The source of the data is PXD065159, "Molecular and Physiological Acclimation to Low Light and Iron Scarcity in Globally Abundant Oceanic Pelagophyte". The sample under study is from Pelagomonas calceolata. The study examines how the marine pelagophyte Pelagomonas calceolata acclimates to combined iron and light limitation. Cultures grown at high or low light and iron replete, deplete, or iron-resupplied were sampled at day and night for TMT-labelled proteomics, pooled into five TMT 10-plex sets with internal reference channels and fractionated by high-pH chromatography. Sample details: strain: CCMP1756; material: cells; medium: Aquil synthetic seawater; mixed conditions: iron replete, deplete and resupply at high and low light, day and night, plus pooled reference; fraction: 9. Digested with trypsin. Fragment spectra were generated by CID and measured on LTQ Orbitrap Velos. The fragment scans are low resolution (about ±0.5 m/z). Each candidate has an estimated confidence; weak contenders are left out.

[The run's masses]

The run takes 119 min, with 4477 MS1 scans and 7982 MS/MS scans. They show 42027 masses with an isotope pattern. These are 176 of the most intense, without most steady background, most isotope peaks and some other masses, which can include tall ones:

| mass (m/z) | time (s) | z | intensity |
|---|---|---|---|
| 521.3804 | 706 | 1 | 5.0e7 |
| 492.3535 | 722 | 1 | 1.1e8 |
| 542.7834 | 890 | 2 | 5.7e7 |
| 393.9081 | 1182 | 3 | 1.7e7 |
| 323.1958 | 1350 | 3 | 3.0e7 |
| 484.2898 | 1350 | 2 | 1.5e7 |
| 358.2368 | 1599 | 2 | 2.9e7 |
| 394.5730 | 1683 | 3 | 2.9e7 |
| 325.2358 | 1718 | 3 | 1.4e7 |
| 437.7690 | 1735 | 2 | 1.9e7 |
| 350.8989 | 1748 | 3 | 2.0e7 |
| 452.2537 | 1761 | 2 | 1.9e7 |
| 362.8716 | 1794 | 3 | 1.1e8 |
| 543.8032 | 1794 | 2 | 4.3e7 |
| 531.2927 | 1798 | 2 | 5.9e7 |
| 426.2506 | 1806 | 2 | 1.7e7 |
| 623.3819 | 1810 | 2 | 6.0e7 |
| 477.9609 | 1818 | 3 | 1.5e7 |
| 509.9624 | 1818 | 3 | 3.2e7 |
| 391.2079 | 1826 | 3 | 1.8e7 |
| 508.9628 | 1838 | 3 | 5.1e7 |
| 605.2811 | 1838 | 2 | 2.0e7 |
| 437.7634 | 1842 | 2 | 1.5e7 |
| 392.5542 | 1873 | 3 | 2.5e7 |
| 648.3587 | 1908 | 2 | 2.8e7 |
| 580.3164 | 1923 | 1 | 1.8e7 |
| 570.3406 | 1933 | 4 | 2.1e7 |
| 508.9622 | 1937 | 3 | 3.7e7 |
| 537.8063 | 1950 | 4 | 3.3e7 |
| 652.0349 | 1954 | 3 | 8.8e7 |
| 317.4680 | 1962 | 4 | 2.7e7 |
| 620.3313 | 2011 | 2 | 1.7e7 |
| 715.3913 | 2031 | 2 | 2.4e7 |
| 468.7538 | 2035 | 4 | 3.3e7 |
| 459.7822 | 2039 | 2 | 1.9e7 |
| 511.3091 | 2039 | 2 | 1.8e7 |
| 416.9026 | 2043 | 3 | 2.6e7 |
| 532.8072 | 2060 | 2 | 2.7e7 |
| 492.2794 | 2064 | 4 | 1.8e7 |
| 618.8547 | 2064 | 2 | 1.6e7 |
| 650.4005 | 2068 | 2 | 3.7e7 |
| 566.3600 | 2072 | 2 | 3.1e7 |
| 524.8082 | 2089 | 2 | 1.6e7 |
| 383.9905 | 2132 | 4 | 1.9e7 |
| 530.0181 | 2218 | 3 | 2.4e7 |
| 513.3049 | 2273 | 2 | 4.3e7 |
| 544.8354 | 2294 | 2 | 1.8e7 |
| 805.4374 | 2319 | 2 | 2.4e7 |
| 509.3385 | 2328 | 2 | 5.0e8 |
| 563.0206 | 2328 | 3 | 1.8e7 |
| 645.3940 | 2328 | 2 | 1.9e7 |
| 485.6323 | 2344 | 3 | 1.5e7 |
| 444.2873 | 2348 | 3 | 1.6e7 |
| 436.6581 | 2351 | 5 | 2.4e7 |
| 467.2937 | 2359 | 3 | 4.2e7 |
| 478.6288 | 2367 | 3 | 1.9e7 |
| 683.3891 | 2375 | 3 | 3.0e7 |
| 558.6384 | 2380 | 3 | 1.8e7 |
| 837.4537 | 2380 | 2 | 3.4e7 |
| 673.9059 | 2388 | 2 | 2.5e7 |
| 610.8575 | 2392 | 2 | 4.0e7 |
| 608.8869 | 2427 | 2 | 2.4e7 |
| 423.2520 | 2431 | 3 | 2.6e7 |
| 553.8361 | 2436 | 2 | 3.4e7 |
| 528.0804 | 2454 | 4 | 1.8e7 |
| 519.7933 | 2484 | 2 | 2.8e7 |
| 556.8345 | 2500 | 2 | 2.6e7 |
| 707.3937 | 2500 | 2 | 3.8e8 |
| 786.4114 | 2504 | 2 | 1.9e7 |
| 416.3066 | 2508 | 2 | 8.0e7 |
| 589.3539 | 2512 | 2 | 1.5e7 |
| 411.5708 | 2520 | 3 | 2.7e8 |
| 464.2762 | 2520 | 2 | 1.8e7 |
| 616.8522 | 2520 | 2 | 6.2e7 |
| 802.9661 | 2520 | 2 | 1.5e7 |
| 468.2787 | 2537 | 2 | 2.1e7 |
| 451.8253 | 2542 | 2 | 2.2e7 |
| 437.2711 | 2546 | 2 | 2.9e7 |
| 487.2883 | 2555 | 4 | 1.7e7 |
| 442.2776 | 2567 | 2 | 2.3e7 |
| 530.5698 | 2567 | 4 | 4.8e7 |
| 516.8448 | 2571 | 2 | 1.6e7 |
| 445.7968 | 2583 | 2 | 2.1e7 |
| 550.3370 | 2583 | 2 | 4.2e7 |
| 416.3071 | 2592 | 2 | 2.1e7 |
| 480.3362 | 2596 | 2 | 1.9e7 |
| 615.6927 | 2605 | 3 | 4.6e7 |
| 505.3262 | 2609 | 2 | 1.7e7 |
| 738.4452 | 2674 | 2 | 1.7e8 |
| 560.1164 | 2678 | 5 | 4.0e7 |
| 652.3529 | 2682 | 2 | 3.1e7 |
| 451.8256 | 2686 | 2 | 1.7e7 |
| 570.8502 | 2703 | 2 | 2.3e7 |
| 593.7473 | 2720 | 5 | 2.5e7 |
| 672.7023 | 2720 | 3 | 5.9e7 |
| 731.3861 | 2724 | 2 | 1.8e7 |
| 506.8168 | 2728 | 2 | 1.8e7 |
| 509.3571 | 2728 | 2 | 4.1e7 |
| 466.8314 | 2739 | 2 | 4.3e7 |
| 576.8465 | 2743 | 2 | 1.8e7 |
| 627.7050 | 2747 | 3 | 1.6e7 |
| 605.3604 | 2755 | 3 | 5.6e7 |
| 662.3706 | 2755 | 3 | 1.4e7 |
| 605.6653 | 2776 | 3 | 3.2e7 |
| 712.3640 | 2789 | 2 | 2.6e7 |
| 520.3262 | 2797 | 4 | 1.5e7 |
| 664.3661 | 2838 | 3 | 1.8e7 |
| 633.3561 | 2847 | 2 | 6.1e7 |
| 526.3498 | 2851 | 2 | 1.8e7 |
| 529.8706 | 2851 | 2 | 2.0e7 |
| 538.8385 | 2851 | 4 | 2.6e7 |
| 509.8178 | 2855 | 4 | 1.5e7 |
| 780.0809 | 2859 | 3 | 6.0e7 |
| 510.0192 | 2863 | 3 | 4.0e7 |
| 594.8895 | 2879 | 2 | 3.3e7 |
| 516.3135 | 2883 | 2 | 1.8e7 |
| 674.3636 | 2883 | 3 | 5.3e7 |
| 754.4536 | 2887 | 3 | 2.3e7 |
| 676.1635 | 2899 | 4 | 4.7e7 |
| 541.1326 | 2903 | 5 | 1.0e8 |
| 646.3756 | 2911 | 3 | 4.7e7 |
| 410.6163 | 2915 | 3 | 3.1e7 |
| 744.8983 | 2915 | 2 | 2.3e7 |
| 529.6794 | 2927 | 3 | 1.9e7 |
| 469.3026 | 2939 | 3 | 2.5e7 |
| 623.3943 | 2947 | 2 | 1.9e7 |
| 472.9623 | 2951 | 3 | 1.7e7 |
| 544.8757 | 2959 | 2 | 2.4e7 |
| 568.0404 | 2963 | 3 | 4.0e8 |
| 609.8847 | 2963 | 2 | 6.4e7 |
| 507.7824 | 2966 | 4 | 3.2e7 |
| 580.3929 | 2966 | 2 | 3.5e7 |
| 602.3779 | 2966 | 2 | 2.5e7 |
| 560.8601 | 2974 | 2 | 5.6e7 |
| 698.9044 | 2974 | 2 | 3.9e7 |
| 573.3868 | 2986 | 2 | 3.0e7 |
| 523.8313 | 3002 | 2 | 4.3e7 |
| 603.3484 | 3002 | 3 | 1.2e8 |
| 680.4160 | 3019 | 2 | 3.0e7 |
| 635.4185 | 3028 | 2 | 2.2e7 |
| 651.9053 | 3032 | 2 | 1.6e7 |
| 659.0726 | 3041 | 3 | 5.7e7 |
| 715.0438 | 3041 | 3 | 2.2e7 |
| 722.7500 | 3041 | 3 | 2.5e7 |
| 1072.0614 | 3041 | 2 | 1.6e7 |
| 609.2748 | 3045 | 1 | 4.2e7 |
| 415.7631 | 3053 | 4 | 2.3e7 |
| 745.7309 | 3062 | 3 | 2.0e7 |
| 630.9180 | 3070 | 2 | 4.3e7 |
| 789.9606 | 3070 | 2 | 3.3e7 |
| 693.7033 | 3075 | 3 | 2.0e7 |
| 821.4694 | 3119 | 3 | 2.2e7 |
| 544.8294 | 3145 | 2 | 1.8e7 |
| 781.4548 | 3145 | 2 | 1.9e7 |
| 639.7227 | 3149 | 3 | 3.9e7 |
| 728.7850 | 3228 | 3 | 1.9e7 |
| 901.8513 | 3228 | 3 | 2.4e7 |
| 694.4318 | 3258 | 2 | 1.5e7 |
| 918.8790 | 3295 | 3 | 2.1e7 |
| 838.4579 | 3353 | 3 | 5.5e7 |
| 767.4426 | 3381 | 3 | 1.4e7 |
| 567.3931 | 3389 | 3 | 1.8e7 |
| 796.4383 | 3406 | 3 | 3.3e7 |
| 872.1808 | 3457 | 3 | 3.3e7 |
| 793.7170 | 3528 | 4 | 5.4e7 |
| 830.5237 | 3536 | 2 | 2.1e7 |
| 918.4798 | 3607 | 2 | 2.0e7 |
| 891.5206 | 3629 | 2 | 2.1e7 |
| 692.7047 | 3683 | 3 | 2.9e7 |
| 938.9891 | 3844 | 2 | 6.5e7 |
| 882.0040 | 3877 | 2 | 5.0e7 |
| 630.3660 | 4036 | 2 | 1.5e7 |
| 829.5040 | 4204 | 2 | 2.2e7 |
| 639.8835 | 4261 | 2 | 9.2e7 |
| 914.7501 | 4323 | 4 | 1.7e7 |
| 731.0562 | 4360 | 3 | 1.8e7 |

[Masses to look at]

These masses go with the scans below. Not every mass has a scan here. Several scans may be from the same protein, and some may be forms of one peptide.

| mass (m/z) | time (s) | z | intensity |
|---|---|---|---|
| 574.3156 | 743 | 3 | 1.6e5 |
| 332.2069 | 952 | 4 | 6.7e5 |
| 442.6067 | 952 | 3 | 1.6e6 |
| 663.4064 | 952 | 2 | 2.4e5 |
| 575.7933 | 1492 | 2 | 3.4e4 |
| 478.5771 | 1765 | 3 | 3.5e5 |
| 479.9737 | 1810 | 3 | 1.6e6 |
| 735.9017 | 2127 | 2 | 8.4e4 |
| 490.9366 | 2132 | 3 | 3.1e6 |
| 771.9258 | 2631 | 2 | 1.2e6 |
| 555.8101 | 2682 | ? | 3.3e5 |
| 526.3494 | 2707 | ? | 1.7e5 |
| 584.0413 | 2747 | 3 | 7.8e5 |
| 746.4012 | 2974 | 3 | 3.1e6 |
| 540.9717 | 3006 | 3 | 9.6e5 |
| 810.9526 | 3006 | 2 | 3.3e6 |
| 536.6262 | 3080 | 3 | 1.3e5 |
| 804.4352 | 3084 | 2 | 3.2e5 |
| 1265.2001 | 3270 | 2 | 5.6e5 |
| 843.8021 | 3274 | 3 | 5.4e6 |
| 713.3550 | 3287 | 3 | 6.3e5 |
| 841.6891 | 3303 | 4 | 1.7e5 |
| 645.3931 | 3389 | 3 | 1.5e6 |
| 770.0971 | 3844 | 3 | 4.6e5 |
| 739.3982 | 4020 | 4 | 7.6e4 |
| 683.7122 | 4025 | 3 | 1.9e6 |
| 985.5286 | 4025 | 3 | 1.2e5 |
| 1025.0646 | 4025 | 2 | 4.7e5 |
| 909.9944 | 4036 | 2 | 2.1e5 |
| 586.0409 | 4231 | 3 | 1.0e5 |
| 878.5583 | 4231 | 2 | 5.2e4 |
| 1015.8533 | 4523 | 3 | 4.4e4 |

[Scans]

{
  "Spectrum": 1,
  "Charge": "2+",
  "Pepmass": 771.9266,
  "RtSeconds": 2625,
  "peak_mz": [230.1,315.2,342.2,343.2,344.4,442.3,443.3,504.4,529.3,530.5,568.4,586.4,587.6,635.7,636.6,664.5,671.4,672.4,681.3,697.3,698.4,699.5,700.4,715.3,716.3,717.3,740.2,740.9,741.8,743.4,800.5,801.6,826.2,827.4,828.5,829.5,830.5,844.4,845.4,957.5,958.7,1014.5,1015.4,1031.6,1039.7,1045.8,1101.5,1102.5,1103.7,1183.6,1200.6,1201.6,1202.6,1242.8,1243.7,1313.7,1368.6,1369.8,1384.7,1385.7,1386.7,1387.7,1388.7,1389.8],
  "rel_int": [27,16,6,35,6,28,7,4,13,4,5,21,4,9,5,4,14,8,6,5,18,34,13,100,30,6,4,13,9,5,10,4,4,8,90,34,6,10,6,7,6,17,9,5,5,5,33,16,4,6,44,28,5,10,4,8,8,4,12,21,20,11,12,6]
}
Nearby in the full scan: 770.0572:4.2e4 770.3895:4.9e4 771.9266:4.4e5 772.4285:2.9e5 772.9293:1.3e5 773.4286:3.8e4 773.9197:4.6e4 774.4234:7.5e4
Leading candidate: (tmt)-IVSGLEPNNTNR (99%)
Explained peaks: [(504.4, "y4"), (715.3, "y6"), (844.4, "y7"), (957.5, "y8"), (1014.5, "y9"), (1101.5, "y10"), (1200.6, "y11"), (343.2, "b1"), (442.3, "b2"), (529.3, "b3"), (586.4, "b4"), (699.5, "b5"), (828.5, "b6"), (1039.7, "b8"), (1368.6, "b11"), (697.3, "y6-H2O"), (698.4, "y6-NH3"), (827.4, "y7-NH3"), (1183.6, "y11-NH3"), (568.4, "b4-H2O"), (681.3, "b5-H2O"), (315.2, "a1"), (671.4, "a5"), (800.5, "a6"), (443.3, "b2+i"), (530.5, "b3+i"), (587.6, "b4+i"), (700.4, "b5+i"), (716.3, "y6+i"), (829.5, "b6+i"), (845.4, "y7+i"), (1015.4, "y9+i"), (1102.5, "y10+i"), (1201.6, "y11+i"), (1369.8, "b11+i")]

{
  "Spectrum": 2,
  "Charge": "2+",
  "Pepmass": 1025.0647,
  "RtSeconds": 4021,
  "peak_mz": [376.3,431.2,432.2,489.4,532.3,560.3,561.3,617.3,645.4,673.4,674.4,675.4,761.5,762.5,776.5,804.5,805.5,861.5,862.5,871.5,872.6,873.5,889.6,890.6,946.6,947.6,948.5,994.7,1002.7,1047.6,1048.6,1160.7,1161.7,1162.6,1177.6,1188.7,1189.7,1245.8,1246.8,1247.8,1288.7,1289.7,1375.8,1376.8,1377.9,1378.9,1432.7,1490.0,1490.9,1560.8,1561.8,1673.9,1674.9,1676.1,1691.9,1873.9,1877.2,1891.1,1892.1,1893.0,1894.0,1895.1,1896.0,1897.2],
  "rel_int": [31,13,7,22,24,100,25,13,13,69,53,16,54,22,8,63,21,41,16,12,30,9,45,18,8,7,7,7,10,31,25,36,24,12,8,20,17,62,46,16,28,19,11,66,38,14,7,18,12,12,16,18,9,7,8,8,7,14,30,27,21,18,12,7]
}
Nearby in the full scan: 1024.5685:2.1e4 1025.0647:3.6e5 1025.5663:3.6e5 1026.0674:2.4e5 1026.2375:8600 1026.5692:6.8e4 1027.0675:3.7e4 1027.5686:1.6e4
Leading candidate: (tmt)-SNEIMGWLQSGQLK(tmt) (99%)
Explained peaks: [(376.3, "y1"), (489.4, "y2"), (617.3, "y3"), (761.5, "y5"), (889.6, "y6"), (1002.7, "y7"), (1188.7, "y8"), (1245.8, "y9"), (1376.8, "y10"), (1490.0, "y11"), (431.2, "b2"), (560.3, "b3"), (673.4, "b4"), (804.5, "b5"), (861.5, "b6"), (1047.6, "b7"), (1160.7, "b8"), (1288.7, "b9"), (1375.8, "b10"), (1432.7, "b11"), (1560.8, "b12"), (1673.9, "b13"), (871.5, "y6-H2O"), (872.6, "y6-NH3"), (532.3, "a3"), (645.4, "a4"), (776.5, "a5"), (561.3, "b3+i"), (762.5, "y5+i"), (805.5, "b5+i"), (862.5, "b6+i"), (873.5, "y6-NH3+i"), (890.6, "y6+i"), (1048.6, "b7+i"), (1161.7, "b8+i"), (1189.7, "y8+i"), (1246.8, "y9+i"), (1289.7, "b9+i"), (1377.9, "y10+i"), (1490.9, "y11+i"), (1674.9, "b13+i")]

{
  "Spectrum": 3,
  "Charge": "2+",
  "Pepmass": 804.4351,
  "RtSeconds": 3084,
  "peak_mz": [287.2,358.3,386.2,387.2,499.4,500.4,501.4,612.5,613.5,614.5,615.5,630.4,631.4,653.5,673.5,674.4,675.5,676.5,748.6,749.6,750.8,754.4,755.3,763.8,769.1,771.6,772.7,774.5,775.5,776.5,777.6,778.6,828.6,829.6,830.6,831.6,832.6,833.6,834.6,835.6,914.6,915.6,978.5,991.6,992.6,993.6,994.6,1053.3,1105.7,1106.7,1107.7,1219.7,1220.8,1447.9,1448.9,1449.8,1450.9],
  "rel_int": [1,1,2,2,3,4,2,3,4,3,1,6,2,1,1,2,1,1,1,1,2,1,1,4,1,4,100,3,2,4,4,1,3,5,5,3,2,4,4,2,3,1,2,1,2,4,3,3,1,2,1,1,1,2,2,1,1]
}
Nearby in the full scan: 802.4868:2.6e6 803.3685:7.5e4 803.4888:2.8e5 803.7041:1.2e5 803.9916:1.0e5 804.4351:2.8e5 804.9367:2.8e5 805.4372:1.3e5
Leading candidate: (tmt)-ATLDM(ox)SLGSLAQR (90%)
Explained peaks: [(978.5, "y9"), (630.4, "b4"), (777.6, "b5"), (612.5, "b4-H2O"), (778.6, "b5+i")]

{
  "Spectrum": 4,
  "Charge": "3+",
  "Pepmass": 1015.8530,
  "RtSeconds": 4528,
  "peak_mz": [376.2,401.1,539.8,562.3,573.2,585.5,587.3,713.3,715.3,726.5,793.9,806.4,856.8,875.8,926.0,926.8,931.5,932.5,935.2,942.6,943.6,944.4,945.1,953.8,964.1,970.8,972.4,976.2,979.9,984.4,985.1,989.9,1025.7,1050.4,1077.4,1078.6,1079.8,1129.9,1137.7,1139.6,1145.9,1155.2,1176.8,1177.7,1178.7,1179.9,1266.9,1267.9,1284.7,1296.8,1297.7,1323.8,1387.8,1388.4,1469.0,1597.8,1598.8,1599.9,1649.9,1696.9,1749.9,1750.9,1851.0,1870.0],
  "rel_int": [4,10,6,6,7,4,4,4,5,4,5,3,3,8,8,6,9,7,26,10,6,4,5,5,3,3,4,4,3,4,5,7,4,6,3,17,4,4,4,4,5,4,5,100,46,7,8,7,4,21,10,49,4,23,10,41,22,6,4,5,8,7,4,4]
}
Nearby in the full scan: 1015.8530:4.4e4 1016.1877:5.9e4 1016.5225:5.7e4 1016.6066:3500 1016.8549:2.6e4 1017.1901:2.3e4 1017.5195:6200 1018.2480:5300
Leading candidate: (tmt)-IGPSEFAFVPMDGATPASVVEEALEPR (90%)
Explained peaks: [(401.1, "y3"), (585.5, "y5"), (942.6, "y8"), (1296.8, "y12"), (1469.0, "y14"), (935.2, "y18²⁺"), (1323.8, "y25²⁺"), (713.3, "b5"), (931.5, "b7"), (1078.6, "b8"), (1177.7, "b9"), (1749.9, "b15"), (875.8, "b15²⁺"), (1266.9, "b23²⁺"), (1851.0, "y18-H2O"), (926.0, "y18-H2O²⁺"), (932.5, "b7+i"), (943.6, "y8+i"), (1079.8, "b8+i"), (1178.7, "b9+i"), (1297.7, "y12+i"), (1750.9, "b15+i")]

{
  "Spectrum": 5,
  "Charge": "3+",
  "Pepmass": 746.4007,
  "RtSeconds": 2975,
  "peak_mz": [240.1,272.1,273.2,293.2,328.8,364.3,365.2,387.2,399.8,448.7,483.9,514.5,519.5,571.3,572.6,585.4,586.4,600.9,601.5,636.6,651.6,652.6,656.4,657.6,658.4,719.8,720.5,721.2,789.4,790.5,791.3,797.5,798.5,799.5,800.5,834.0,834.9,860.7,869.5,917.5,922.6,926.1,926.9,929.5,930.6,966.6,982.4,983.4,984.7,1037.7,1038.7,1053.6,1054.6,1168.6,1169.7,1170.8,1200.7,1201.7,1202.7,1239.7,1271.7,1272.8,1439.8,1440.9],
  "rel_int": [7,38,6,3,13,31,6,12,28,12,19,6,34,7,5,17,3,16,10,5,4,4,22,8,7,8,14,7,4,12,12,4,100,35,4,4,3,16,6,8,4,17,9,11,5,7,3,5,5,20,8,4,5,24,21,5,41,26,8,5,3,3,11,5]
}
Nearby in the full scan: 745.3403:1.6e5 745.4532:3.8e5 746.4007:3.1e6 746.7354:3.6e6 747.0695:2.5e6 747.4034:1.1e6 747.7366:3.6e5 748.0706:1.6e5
Leading candidate: (tmt)-AAAAAAAAPAAPSVQMSALDPR (99%)
Explained peaks: [(272.1, "y2"), (387.2, "y3"), (571.3, "y5"), (789.4, "y7"), (917.5, "y8"), (1200.7, "y11"), (600.9, "y11²⁺"), (1271.7, "y12"), (636.6, "y12²⁺"), (1439.8, "y14"), (720.5, "y14²⁺"), (514.5, "b4"), (585.4, "b5"), (656.4, "b6"), (328.8, "b6²⁺"), (364.3, "b7²⁺"), (798.5, "b8"), (399.8, "b8²⁺"), (966.6, "b10"), (483.9, "b10²⁺"), (1037.7, "b11"), (519.5, "b11²⁺"), (790.5, "b16²⁺"), (834.0, "b17²⁺"), (869.5, "b18²⁺"), (926.1, "b19²⁺"), (860.7, "b18-H2O²⁺"), (586.4, "b5+i"), (657.6, "b6+i"), (799.5, "b8+i"), (1038.7, "b11+i"), (1201.7, "y11+i"), (1440.9, "y14+i")]

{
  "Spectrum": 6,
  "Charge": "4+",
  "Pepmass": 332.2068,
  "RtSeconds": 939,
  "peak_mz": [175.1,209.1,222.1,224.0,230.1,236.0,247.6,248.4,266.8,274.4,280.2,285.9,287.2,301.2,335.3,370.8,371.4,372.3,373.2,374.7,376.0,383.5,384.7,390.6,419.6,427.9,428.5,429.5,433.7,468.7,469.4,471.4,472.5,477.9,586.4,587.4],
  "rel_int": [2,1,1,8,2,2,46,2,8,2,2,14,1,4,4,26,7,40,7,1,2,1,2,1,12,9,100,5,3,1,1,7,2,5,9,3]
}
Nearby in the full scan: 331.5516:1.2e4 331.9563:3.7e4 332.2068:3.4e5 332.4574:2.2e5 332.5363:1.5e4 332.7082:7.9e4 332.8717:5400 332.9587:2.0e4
Leading candidate: (tmt)-AAVDAHK(tmt)R (99%)
Explained peaks: [(266.8, "y2²⁺"), (335.3, "y3²⁺"), (370.8, "y4²⁺"), (247.6, "y4³⁺"), (428.5, "y5²⁺"), (285.9, "y5³⁺"), (477.9, "y6²⁺"), (301.2, "b1"), (372.3, "b2"), (471.4, "b3"), (586.4, "b4"), (373.2, "b2+i"), (472.5, "b3+i"), (587.4, "b4+i")]

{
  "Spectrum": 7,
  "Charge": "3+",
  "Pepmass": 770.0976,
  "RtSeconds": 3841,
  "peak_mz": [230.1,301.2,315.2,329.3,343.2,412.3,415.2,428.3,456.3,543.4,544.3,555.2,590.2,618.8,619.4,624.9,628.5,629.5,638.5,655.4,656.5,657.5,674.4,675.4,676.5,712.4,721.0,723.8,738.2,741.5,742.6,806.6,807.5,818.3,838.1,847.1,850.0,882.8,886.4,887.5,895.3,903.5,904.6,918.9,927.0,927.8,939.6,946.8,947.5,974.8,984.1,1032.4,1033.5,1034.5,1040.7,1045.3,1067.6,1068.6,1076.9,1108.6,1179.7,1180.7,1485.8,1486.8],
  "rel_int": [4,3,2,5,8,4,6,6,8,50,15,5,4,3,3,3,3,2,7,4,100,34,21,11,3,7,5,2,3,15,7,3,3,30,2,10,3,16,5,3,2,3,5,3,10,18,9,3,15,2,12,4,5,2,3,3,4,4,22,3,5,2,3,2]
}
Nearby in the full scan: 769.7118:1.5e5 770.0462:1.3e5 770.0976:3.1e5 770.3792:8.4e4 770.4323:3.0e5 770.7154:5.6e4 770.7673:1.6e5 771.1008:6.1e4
Leading candidate: (tmt)-LLPGGRPILEFPDGNAWAR (98%)
Explained peaks: [(674.4, "y6"), (886.4, "y8"), (1033.5, "y9"), (1485.8, "y13"), (850.0, "y15²⁺"), (927.0, "y17²⁺"), (343.2, "b1"), (456.3, "b2"), (412.3, "b6²⁺"), (818.3, "b13²⁺"), (1067.6, "b18²⁺"), (415.2, "y3-NH3"), (806.6, "b6-NH3"), (315.2, "a1"), (428.3, "a2"), (656.5, "y18³⁺ or y6-H2O"), (675.4, "y6+i"), (887.5, "y8+i"), (1034.5, "y9+i"), (1486.8, "y13+i")]

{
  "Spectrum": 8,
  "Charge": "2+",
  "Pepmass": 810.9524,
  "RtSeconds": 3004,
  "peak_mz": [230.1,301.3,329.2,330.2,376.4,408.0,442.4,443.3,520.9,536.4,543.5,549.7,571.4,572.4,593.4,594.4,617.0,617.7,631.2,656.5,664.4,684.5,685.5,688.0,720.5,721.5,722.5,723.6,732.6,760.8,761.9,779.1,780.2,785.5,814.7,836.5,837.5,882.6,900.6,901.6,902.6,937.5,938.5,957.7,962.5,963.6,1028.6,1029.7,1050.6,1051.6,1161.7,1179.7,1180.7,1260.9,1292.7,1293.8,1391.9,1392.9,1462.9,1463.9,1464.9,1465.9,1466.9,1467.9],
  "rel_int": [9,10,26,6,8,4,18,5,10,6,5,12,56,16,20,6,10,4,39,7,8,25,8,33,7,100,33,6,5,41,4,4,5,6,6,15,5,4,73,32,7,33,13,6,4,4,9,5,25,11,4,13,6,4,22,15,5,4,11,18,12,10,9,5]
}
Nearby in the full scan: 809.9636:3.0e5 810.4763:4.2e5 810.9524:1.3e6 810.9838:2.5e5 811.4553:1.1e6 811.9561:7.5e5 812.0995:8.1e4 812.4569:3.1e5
Leading candidate: (tmt)-VLEITDGAGC(cam)K(tmt) (99%)
Explained peaks: [(376.4, "y1"), (536.4, "y2"), (593.4, "y3"), (664.4, "y4"), (721.5, "y5"), (836.5, "y6"), (937.5, "y7"), (1050.6, "y8"), (1179.7, "y9"), (1292.7, "y10"), (329.2, "b1"), (442.4, "b2"), (571.4, "b3"), (684.5, "b4"), (785.5, "b5"), (900.6, "b6"), (957.7, "b7"), (1028.6, "b8"), (1161.7, "y9-H2O"), (882.6, "b6-H2O"), (301.3, "a1"), (543.5, "a3"), (656.5, "a4"), (443.3, "b2+i"), (572.4, "b3+i"), (594.4, "y3+i"), (685.5, "b4+i"), (722.5, "y5+i"), (837.5, "y6+i"), (901.6, "b6+i"), (938.5, "y7+i"), (1029.7, "b8+i"), (1051.6, "y8+i"), (1180.7, "y9+i"), (1293.8, "y10+i")]

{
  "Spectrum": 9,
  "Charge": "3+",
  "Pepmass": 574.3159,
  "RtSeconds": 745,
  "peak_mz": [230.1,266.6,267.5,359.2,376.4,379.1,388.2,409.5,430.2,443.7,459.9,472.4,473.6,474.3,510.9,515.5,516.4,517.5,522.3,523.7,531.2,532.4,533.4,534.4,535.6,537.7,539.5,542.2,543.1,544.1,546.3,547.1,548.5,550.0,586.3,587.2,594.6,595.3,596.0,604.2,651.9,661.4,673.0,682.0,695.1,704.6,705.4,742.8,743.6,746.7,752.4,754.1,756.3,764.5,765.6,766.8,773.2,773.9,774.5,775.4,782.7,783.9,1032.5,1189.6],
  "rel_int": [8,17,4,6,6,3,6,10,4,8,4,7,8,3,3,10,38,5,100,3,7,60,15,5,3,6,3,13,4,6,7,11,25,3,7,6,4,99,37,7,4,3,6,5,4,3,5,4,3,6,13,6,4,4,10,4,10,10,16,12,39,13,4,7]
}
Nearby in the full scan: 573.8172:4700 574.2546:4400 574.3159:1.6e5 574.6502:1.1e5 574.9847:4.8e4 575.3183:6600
Leading candidate: (tmt)-EASSGREGADK(tmt)R (95%)
Explained peaks: [(532.4, "y2"), (266.6, "y2²⁺"), (682.0, "y11²⁺"), (359.2, "b1"), (430.2, "b2"), (604.2, "b4"), (661.4, "b5"), (409.5, "b6²⁺"), (473.6, "b7²⁺"), (537.7, "b9²⁺"), (1189.6, "b10"), (595.3, "b10²⁺"), (773.9, "b11²⁺"), (516.4, "b11³⁺"), (533.4, "y2+i")]

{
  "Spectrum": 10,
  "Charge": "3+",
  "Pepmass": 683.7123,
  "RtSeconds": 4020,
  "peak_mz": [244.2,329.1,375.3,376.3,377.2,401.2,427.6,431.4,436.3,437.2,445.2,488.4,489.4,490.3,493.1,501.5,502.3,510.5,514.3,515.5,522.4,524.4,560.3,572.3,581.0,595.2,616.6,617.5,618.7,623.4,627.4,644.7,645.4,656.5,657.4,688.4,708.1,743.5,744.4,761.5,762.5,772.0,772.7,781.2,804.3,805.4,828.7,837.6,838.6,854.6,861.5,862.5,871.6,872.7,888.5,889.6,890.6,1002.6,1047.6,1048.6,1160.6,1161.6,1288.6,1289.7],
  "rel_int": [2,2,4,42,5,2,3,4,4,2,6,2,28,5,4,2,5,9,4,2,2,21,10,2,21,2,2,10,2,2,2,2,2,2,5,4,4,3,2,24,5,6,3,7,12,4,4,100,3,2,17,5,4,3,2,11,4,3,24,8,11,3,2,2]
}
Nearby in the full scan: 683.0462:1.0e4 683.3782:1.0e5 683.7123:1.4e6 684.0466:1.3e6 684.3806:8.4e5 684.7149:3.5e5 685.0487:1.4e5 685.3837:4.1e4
Same neutral mass as scan 2, at another charge and at about the same time. The peaks in common include scan 2's b8, b9, y1, y2, y3, y5, y6 and y7.
Leading candidate: (tmt)-SNEIMGWLQSGQLK(tmt) (99%)
Explained peaks: [(376.3, "y1"), (489.4, "y2"), (617.5, "y3"), (761.5, "y5"), (889.6, "y6"), (1002.6, "y7"), (431.4, "b2"), (560.3, "b3"), (804.3, "b5"), (861.5, "b6"), (1047.6, "b7"), (524.4, "b7²⁺"), (1160.6, "b8"), (581.0, "b8²⁺"), (1288.6, "b9"), (688.4, "b10²⁺"), (781.2, "b12²⁺"), (837.6, "b13²⁺"), (657.4, "y4-NH3"), (743.5, "y5-H2O"), (871.6, "y6-H2O"), (772.0, "b12-H2O²⁺"), (377.2, "y1+i"), (490.3, "y2+i"), (762.5, "y5+i"), (805.4, "b5+i"), (862.5, "b6+i"), (872.7, "y6-H2O+i"), (890.6, "y6+i"), (1048.6, "b7+i"), (1161.6, "b8+i"), (1289.7, "b9+i")]

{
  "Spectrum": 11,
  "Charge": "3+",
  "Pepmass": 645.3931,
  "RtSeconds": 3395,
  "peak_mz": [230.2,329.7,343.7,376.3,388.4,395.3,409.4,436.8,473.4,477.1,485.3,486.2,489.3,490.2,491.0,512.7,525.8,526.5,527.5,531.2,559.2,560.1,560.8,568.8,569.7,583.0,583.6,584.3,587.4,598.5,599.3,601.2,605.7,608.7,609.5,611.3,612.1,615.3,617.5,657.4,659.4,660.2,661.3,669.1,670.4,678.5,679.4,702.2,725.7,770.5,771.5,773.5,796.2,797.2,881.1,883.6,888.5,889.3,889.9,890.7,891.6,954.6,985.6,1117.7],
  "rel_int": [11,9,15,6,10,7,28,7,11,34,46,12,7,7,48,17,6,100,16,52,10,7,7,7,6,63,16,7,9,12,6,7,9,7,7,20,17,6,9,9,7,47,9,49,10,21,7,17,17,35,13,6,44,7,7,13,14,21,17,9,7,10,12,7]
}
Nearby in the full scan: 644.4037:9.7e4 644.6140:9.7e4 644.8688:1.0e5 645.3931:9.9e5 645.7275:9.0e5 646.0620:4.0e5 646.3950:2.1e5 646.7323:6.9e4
Leading candidate: (tmt)-K(tmt)VMYAITAIPGVGR (99%)
Explained peaks: [(388.4, "y4"), (485.3, "y5"), (598.5, "y6"), (770.5, "y8"), (883.6, "y9"), (954.6, "y10"), (1117.7, "y11"), (587.4, "b1"), (343.7, "b2²⁺"), (409.4, "b3²⁺"), (491.0, "b4²⁺"), (526.5, "b5²⁺"), (583.0, "b6²⁺"), (669.1, "b8²⁺"), (725.7, "b9²⁺"), (660.2, "b8-H2O²⁺"), (486.2, "y5+i"), (771.5, "y8+i")]

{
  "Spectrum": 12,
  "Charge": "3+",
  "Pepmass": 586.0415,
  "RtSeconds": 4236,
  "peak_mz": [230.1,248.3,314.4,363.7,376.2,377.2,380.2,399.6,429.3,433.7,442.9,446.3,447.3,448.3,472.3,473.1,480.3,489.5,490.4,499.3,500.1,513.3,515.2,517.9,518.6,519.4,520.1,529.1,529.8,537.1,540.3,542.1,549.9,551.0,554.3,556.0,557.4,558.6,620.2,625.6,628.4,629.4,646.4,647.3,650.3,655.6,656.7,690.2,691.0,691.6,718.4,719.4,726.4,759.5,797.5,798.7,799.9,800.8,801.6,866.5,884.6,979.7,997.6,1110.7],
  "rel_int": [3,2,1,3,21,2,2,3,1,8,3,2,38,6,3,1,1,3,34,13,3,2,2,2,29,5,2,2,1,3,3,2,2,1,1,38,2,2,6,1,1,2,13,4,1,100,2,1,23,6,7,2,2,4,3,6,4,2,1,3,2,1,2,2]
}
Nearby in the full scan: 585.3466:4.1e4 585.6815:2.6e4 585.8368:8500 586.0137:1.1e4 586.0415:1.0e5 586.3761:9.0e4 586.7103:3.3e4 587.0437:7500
Leading candidate: (tmt)-ALGLAAASLLQAAK(tmt) (99%)
Explained peaks: [(376.2, "y1"), (447.3, "y2"), (518.6, "y3"), (646.4, "y4"), (759.5, "y5"), (380.2, "y5²⁺"), (797.5, "b7"), (442.9, "b8²⁺"), (997.6, "b9"), (499.3, "b9²⁺"), (1110.7, "b10"), (556.0, "b10²⁺"), (691.0, "b13²⁺"), (866.5, "b8-H2O"), (433.7, "b8-H2O²⁺"), (490.4, "b9-H2O²⁺"), (655.6, "b12²⁺ or b5"), (377.2, "y1+i"), (448.3, "y2+i"), (519.4, "y3+i"), (647.3, "y4+i")]

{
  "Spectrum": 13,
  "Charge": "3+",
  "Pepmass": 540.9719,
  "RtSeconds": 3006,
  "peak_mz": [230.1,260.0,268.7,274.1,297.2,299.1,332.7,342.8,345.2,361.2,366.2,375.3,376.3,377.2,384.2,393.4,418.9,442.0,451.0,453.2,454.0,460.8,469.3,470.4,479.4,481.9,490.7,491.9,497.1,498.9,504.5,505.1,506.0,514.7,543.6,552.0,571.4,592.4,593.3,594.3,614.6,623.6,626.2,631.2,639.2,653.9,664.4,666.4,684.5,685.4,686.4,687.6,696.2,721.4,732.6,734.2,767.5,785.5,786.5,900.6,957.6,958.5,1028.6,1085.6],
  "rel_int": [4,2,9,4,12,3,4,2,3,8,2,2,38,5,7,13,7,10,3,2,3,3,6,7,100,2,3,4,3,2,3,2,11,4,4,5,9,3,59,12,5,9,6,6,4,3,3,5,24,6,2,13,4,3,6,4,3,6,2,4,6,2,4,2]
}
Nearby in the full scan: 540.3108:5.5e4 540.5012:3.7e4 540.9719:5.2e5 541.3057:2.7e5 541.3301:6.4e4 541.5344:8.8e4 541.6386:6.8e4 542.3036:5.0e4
Same neutral mass as scan 8, at another charge and at about the same time. The peaks in common include scan 8's b5, b6, b7, b8, y1, y3, y4 and y5.
Leading candidate: (tmt)-VLEITDGAGC(cam)K(tmt) (99%)
Explained peaks: [(376.3, "y1"), (268.7, "y2²⁺"), (593.3, "y3"), (297.2, "y3²⁺"), (664.4, "y4"), (721.4, "y5"), (361.2, "y5²⁺"), (418.9, "y6²⁺"), (469.3, "y7²⁺"), (571.4, "b3"), (684.5, "b4"), (785.5, "b5"), (393.4, "b5²⁺"), (900.6, "b6"), (957.6, "b7"), (479.4, "b7²⁺"), (1028.6, "b8"), (1085.6, "b9"), (623.6, "b10²⁺"), (666.4, "b4-H2O"), (767.5, "b5-H2O"), (442.0, "b6-H2O²⁺"), (506.0, "b8-H2O²⁺"), (377.2, "y1+i"), (594.3, "y3+i"), (685.4, "b4+i"), (786.5, "b5+i"), (958.5, "b7+i")]

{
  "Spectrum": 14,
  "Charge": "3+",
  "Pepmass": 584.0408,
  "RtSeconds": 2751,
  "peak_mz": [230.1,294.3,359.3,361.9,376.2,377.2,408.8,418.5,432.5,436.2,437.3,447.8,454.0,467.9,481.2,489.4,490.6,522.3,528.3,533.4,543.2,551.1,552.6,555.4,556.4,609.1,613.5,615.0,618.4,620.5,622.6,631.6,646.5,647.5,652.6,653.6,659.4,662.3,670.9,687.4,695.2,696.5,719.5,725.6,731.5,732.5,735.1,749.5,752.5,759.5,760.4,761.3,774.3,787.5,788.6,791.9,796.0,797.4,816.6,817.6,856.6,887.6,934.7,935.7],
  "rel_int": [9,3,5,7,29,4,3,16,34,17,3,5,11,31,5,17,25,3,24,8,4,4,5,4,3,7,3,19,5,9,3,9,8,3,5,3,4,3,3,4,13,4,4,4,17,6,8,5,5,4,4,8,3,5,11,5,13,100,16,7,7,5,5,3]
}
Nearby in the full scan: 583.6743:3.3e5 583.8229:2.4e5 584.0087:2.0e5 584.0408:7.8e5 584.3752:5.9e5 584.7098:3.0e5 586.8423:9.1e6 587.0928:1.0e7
Leading candidate: (tmt)-K(tmt)YLAPTELK(tmt) (99%)
Explained peaks: [(489.4, "y2"), (618.4, "y3"), (719.5, "y4"), (816.6, "y5"), (408.8, "y5²⁺"), (887.6, "y6"), (432.5, "b3²⁺"), (934.7, "b4"), (467.9, "b4²⁺"), (631.6, "b7²⁺"), (376.2, "y1 or b2²⁺"), (817.6, "y5+i"), (935.7, "b4+i")]

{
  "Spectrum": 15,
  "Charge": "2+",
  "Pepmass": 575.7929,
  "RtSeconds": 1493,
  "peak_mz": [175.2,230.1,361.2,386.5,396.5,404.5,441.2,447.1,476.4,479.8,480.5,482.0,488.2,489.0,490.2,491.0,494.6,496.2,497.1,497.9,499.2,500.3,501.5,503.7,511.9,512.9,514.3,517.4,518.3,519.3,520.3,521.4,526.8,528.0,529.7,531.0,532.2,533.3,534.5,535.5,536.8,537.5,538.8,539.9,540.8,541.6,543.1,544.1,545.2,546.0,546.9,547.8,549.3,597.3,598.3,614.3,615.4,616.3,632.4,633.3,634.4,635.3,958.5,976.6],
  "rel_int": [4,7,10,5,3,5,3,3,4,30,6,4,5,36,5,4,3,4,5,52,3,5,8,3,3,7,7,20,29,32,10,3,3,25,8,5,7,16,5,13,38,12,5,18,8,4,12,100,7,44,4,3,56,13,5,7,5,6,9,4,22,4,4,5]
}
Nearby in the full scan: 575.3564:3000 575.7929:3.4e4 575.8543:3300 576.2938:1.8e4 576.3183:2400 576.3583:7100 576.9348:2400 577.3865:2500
Leading candidate: (tmt)-SSDDRWR (99%)
Explained peaks: [(175.2, "y1"), (361.2, "y2"), (517.4, "y3"), (632.4, "y4"), (519.3, "b3"), (634.4, "b4"), (976.6, "b6"), (489.0, "b6²⁺"), (499.2, "y3-H2O"), (500.3, "y3-NH3"), (614.3, "y4-H2O"), (616.3, "b4-H2O"), (958.5, "b6-H2O"), (520.3, "b3+i"), (633.3, "y4+i"), (635.3, "b4+i")]

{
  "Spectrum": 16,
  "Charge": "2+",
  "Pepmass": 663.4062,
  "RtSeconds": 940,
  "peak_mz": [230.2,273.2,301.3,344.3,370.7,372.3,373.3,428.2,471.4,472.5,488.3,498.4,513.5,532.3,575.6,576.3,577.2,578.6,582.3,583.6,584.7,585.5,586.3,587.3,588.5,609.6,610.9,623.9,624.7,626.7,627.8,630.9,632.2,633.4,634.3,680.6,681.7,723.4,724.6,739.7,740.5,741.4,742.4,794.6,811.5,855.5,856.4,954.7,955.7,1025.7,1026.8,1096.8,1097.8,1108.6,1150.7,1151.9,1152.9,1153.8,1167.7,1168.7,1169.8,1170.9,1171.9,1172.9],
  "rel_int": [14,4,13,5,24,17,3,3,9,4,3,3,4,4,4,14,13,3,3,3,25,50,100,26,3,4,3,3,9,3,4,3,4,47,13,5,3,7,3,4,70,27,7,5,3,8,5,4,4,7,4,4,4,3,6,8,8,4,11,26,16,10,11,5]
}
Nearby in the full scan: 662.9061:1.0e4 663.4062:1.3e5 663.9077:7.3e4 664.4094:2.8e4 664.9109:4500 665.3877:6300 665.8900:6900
The same neutral mass as scan 6, at another charge and at about the same time. Shared peaks include that scan's b1, b2, b3, b4 and y4²⁺.
Leading candidate: (tmt)-AAVDAHK(tmt)R (98%)
Explained peaks: [(532.3, "y2"), (740.5, "y4"), (370.7, "y4²⁺"), (855.5, "y5"), (954.7, "y6"), (1025.7, "y7"), (513.5, "y7²⁺"), (301.3, "b1"), (372.3, "b2"), (471.4, "b3"), (586.3, "b4"), (794.6, "b6"), (1151.9, "b7"), (576.3, "b7²⁺"), (723.4, "y4-NH3"), (273.2, "a1"), (344.3, "a2"), (373.3, "b2+i"), (587.3, "b4+i"), (724.6, "y4-NH3+i"), (741.4, "y4+i"), (856.4, "y5+i"), (1026.8, "y7+i")]

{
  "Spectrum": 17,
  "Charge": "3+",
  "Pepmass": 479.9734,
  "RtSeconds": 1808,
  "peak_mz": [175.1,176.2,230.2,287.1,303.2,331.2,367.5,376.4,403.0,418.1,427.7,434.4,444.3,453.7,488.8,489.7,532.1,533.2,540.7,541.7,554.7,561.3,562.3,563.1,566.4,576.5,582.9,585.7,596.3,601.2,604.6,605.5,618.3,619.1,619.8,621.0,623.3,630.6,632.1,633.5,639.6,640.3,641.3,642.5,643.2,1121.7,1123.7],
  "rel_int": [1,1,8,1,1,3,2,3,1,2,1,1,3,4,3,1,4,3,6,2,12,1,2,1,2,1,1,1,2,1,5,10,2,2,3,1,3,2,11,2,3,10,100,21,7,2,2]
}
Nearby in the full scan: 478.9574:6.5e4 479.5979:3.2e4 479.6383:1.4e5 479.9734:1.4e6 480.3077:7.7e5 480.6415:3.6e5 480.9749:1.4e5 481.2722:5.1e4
Leading candidate: (tmt)-TMAATK(tmt)K(tmt) (90%)
Explained peaks: [(376.4, "y1"), (367.5, "y2²⁺"), (418.1, "y3²⁺"), (453.7, "y4²⁺"), (488.8, "y5²⁺"), (554.7, "y6²⁺"), (331.2, "b1"), (604.6, "b4"), (532.1, "b6²⁺")]

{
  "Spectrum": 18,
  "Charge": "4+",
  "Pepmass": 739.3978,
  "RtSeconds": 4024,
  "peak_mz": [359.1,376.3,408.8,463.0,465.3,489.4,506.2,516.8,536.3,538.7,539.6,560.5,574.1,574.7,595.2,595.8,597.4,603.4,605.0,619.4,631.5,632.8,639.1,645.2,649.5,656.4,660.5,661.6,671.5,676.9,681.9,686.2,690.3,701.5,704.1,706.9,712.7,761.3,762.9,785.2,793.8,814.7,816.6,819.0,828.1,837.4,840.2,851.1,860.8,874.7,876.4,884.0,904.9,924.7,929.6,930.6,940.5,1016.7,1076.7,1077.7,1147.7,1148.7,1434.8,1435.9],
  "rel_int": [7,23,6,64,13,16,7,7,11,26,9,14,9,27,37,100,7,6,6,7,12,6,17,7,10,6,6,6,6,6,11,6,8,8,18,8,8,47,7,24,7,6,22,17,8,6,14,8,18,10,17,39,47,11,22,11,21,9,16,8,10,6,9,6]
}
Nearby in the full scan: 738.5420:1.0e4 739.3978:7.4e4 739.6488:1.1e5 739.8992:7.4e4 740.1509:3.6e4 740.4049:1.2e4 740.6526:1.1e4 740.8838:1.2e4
Leading candidate: (tmt)-SAQGGDALFAGDDPFSPPAPPVAALK(tmt) (99%)
Explained peaks: [(376.3, "y1"), (489.4, "y2"), (560.5, "y3"), (631.5, "y4"), (924.7, "y7"), (463.0, "y7²⁺"), (595.8, "y10²⁺"), (639.1, "y11²⁺"), (761.3, "y13²⁺"), (819.0, "y14²⁺"), (876.4, "y15²⁺"), (904.9, "y16²⁺"), (940.5, "y17²⁺"), (816.6, "b7"), (408.8, "b7²⁺"), (929.6, "b8"), (1076.7, "b9"), (1147.7, "b10"), (1434.8, "b13"), (840.2, "b15²⁺"), (874.7, "b16-H2O²⁺"), (712.7, "y12²⁺ or y5-H2O"), (930.6, "b8+i"), (1077.7, "b9+i"), (1148.7, "b10+i"), (1435.9, "b13+i")]

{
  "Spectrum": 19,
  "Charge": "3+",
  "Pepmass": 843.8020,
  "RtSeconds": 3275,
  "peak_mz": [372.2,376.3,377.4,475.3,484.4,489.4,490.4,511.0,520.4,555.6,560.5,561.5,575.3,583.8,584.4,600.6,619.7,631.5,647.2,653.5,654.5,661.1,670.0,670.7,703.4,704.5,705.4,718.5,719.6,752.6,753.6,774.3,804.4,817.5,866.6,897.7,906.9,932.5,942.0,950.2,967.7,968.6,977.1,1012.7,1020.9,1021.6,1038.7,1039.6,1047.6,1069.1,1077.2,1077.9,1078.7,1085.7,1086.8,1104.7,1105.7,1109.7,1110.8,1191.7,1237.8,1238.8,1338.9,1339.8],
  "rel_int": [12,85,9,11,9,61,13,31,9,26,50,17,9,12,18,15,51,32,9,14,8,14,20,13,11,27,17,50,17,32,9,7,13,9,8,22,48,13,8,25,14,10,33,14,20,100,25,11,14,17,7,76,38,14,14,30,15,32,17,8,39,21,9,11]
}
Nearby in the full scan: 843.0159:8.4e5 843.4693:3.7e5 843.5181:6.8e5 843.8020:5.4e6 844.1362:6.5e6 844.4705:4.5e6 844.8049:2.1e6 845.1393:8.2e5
Leading candidate: (tmt)-AAPALVNTAAGATSGDDVSAALK(tmt) (99%)
Explained peaks: [(376.3, "y1"), (489.4, "y2"), (560.5, "y3"), (631.5, "y4"), (718.5, "y5"), (817.5, "y6"), (1047.6, "y8"), (1104.7, "y9"), (1191.7, "y10"), (647.2, "y11²⁺"), (372.2, "b2"), (653.5, "b5"), (752.6, "b6"), (866.6, "b7"), (967.7, "b8"), (1038.7, "b9"), (1109.7, "b10"), (583.8, "b11²⁺"), (1237.8, "b12"), (619.7, "b12²⁺"), (1338.9, "b13"), (670.0, "b13²⁺"), (906.9, "b18²⁺"), (950.2, "b19²⁺"), (1077.9, "b22²⁺"), (661.1, "b13-H2O²⁺"), (704.5, "b14-H2O²⁺"), (897.7, "b18-H2O²⁺"), (377.4, "y1+i"), (490.4, "y2+i"), (561.5, "y3+i"), (654.5, "b5+i"), (719.6, "y5+i"), (753.6, "b6+i"), (968.6, "b8+i"), (1039.6, "b9+i"), (1105.7, "y9+i"), (1110.8, "b10+i"), (1238.8, "b12+i")]

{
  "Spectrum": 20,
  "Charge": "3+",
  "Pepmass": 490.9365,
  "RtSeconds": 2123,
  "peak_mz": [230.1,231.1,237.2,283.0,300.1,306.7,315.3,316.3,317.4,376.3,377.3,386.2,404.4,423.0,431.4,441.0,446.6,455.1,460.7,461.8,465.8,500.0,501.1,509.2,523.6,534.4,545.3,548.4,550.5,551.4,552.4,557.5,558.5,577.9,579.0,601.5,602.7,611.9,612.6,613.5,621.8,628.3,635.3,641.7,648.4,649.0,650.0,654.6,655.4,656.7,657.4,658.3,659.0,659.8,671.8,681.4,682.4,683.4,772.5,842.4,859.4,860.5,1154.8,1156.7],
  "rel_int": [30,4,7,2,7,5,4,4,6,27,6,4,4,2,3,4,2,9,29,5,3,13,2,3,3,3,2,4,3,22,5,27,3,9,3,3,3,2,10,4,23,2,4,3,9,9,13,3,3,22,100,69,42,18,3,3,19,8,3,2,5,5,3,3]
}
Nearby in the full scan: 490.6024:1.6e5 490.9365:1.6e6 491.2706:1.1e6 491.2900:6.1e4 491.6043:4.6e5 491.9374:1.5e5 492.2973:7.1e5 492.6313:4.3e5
Leading candidate: (tmt)-SSFMC(cam)RPK(tmt) (99%)
Explained peaks: [(376.3, "y1"), (460.7, "y5²⁺"), (1154.8, "y7"), (577.9, "y7²⁺"), (317.4, "b1"), (404.4, "b2"), (551.4, "b3"), (682.4, "b4"), (842.4, "b5"), (500.0, "b6²⁺"), (548.4, "b7²⁺"), (612.6, "y3-NH3"), (377.3, "y1+i"), (552.4, "b3+i"), (613.5, "y3-NH3+i"), (683.4, "b4+i")]

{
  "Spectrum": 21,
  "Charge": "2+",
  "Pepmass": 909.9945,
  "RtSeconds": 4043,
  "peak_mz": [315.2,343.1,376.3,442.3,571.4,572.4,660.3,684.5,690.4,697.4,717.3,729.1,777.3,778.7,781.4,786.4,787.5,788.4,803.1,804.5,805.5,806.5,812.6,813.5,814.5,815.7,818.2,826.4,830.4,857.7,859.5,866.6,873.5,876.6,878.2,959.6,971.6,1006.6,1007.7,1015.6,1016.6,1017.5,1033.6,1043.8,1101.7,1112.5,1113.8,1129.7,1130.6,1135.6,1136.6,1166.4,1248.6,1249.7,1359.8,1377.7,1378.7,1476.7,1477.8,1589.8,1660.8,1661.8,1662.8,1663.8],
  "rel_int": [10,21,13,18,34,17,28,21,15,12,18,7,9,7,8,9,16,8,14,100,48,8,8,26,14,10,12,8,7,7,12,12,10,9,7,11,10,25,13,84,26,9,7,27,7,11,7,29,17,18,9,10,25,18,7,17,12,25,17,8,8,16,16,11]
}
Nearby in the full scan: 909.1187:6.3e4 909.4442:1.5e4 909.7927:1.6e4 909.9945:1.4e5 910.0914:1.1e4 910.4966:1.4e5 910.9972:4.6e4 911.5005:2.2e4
Leading candidate: (tmt)-LVELESDNPFTLGR (99%)
Explained peaks: [(690.4, "y6"), (804.5, "y7"), (1006.6, "y9"), (1135.6, "y10"), (1248.6, "y11"), (1377.7, "y12"), (1476.7, "y13"), (343.1, "b1"), (442.3, "b2"), (571.4, "b3"), (684.5, "b4"), (813.5, "b5"), (1015.6, "b7"), (1129.7, "b8"), (787.5, "y7-NH3"), (1359.8, "y12-H2O"), (1112.5, "b8-NH3"), (315.2, "a1"), (1101.7, "a8"), (572.4, "b3+i"), (788.4, "y7-NH3+i"), (805.5, "y7+i"), (814.5, "b5+i"), (1007.7, "y9+i"), (1016.6, "b7+i"), (1130.6, "b8+i"), (1136.6, "y10+i"), (1249.7, "y11+i"), (1378.7, "y12+i"), (1477.8, "y13+i")]

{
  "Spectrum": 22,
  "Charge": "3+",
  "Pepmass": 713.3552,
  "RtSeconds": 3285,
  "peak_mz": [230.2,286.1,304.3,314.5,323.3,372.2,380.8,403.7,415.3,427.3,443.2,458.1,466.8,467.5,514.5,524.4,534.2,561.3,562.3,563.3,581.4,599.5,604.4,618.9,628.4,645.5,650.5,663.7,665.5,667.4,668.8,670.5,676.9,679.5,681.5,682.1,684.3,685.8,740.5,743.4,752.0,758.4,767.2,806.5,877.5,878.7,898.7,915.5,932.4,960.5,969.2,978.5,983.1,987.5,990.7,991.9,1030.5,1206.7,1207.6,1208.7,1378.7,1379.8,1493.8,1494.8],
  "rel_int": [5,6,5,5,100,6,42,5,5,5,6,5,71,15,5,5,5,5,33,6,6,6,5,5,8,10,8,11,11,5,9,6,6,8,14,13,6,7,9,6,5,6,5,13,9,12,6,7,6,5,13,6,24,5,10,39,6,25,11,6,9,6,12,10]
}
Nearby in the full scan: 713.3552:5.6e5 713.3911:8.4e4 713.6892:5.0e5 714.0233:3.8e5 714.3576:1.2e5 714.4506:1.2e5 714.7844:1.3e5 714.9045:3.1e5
Leading candidate: (tmt)-GGAFMLATLDGDDGGARER (99%)
Explained peaks: [(304.3, "y2"), (645.5, "y6"), (323.3, "y6²⁺"), (380.8, "y7²⁺"), (932.4, "y9"), (466.8, "y9²⁺"), (524.4, "y10²⁺"), (415.3, "b3"), (562.3, "b4"), (806.5, "b6"), (877.5, "b7"), (978.5, "b8"), (1206.7, "b10"), (1378.7, "b12"), (1493.8, "b13"), (286.1, "y2-H2O"), (628.4, "y6-NH3"), (743.4, "y7-NH3"), (960.5, "b8-H2O"), (563.3, "b4+i"), (1207.6, "b10+i"), (1379.8, "b12+i"), (1494.8, "b13+i")]

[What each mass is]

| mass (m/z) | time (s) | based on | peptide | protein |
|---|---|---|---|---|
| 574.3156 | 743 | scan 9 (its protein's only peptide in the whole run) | (tmt)-EASSGREGADK(tmt)R | Uncharacterized protein (A0A8J2SUZ3) (rests on one peptide) |
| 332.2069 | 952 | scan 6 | (tmt)-AAVDAHK(tmt)R | 40S ribosomal protein S18 (A0A7S4E9C7) |
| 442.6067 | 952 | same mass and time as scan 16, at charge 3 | (tmt)-AAVDAHK(tmt)R | 40S ribosomal protein S18 (A0A7S4E9C7) |
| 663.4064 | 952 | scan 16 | (tmt)-AAVDAHK(tmt)R | 40S ribosomal protein S18 (A0A7S4E9C7) |
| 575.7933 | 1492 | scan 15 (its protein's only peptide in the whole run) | (tmt)-SSDDRWR | Dynamin-type G domain-containing protein (A0A8J2X3H9) (rests on one peptide) |
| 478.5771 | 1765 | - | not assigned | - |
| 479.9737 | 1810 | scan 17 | (tmt)-TMAATK(tmt)K(tmt) | 40S ribosomal protein S18 (A0A7S4E9C7) |
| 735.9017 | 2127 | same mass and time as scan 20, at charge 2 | (tmt)-SSFMC(cam)RPK(tmt) | Enoyl reductase (ER) domain-containing protein (A0A8J2SPH9) |
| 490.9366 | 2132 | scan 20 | (tmt)-SSFMC(cam)RPK(tmt) | Enoyl reductase (ER) domain-containing protein (A0A8J2SPH9) |
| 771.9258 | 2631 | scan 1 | (tmt)-IVSGLEPNNTNR | TRAF3-interacting protein 1 (A0A8J2SVM5) |
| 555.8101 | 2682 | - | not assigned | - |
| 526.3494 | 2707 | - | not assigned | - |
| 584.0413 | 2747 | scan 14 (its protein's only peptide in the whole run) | (tmt)-K(tmt)YLAPTELK(tmt) | Uncharacterized protein (A0A7S3ZMV3) (rests on one peptide) |
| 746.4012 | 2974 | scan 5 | (tmt)-AAAAAAAAPAAPSVQMSALDPR | Uncharacterized protein (A0A8J2WZ99) |
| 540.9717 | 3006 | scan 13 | (tmt)-VLEITDGAGC(cam)K(tmt) | Enoyl reductase (ER) domain-containing protein (A0A8J2SPH9) |
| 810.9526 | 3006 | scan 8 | (tmt)-VLEITDGAGC(cam)K(tmt) | Enoyl reductase (ER) domain-containing protein (A0A8J2SPH9) |
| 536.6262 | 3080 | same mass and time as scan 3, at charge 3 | (tmt)-ATLDM(ox)SLGSLAQR | Enoyl reductase (ER) domain-containing protein (A0A8J2SPH9) |
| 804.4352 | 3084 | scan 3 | (tmt)-ATLDM(ox)SLGSLAQR | Enoyl reductase (ER) domain-containing protein (A0A8J2SPH9) |
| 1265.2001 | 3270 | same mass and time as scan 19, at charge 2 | (tmt)-AAPALVNTAAGATSGDDVSAALK(tmt) | Uncharacterized protein (A0A8J2WZ99) |
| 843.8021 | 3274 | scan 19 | (tmt)-AAPALVNTAAGATSGDDVSAALK(tmt) | Uncharacterized protein (A0A8J2WZ99) |
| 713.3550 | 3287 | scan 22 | (tmt)-GGAFMLATLDGDDGGARER | Uncharacterized protein (A0A8J2WVF9) |
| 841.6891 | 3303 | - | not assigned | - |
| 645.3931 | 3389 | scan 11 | (tmt)-K(tmt)VMYAITAIPGVGR | 40S ribosomal protein S18 (A0A7S4E9C7) |
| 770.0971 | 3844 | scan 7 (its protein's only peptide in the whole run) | (tmt)-LLPGGRPILEFPDGNAWAR | Uncharacterized protein (A0A7S4A8E5) (rests on one peptide) |
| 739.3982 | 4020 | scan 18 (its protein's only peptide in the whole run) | (tmt)-SAQGGDALFAGDDPFSPPAPPVAALK(tmt) | Pre-mRNA-splicing factor PRP46 (A0A8J2S2W2) (rests on one peptide) |
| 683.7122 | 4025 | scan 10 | (tmt)-SNEIMGWLQSGQLK(tmt) | Enoyl reductase (ER) domain-containing protein (A0A8J2SPH9) |
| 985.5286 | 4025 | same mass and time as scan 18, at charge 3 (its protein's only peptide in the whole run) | (tmt)-SAQGGDALFAGDDPFSPPAPPVAALK(tmt) | Pre-mRNA-splicing factor PRP46 (A0A8J2S2W2) (rests on one peptide) |
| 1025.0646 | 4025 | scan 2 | (tmt)-SNEIMGWLQSGQLK(tmt) | Enoyl reductase (ER) domain-containing protein (A0A8J2SPH9) |
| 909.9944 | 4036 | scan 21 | (tmt)-LVELESDNPFTLGR | Acyltransferase (A0A8J2SZD2) |
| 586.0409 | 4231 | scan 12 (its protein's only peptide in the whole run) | (tmt)-ALGLAAASLLQAAK(tmt) | Fe2OG dioxygenase domain-containing protein (A0A8J2S464) (rests on one peptide) |
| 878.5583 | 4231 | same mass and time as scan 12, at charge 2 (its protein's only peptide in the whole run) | (tmt)-ALGLAAASLLQAAK(tmt) | Fe2OG dioxygenase domain-containing protein (A0A8J2S464) (rests on one peptide) |
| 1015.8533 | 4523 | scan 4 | (tmt)-IGPSEFAFVPMDGATPASVVEEALEPR | Acyltransferase (A0A8J2SZD2) |

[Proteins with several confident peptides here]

- Scans 2, 3, 8, 10, 13 and 20: 4 peptides of Enoyl reductase (ER) domain-containing protein (PECAL_4P15400, A0A8J2SPH9). These scans cover residues 300-310, 319-331, 356-363 and 378-391 of its 424 residues.
- Scans 4 and 21: 2 peptides of Acyltransferase (PECAL_5P10270, A0A8J2SZD2). These scans cover residues 121-147 and 438-451 of its 921 residues.
- Scans 5 and 19: 2 peptides of Uncharacterized protein (PECAL_4P07620, A0A8J2WZ99). These scans cover residues 175-197 and 214-235 of its 285 residues.
- Scans 6, 11, 16 and 17: 3 peptides of 40S ribosomal protein S18 (PCAL00307_LOCUS14675, A0A7S4E9C7). These scans cover residues 60-73, 83-90 and 180-186 of its 186 residues.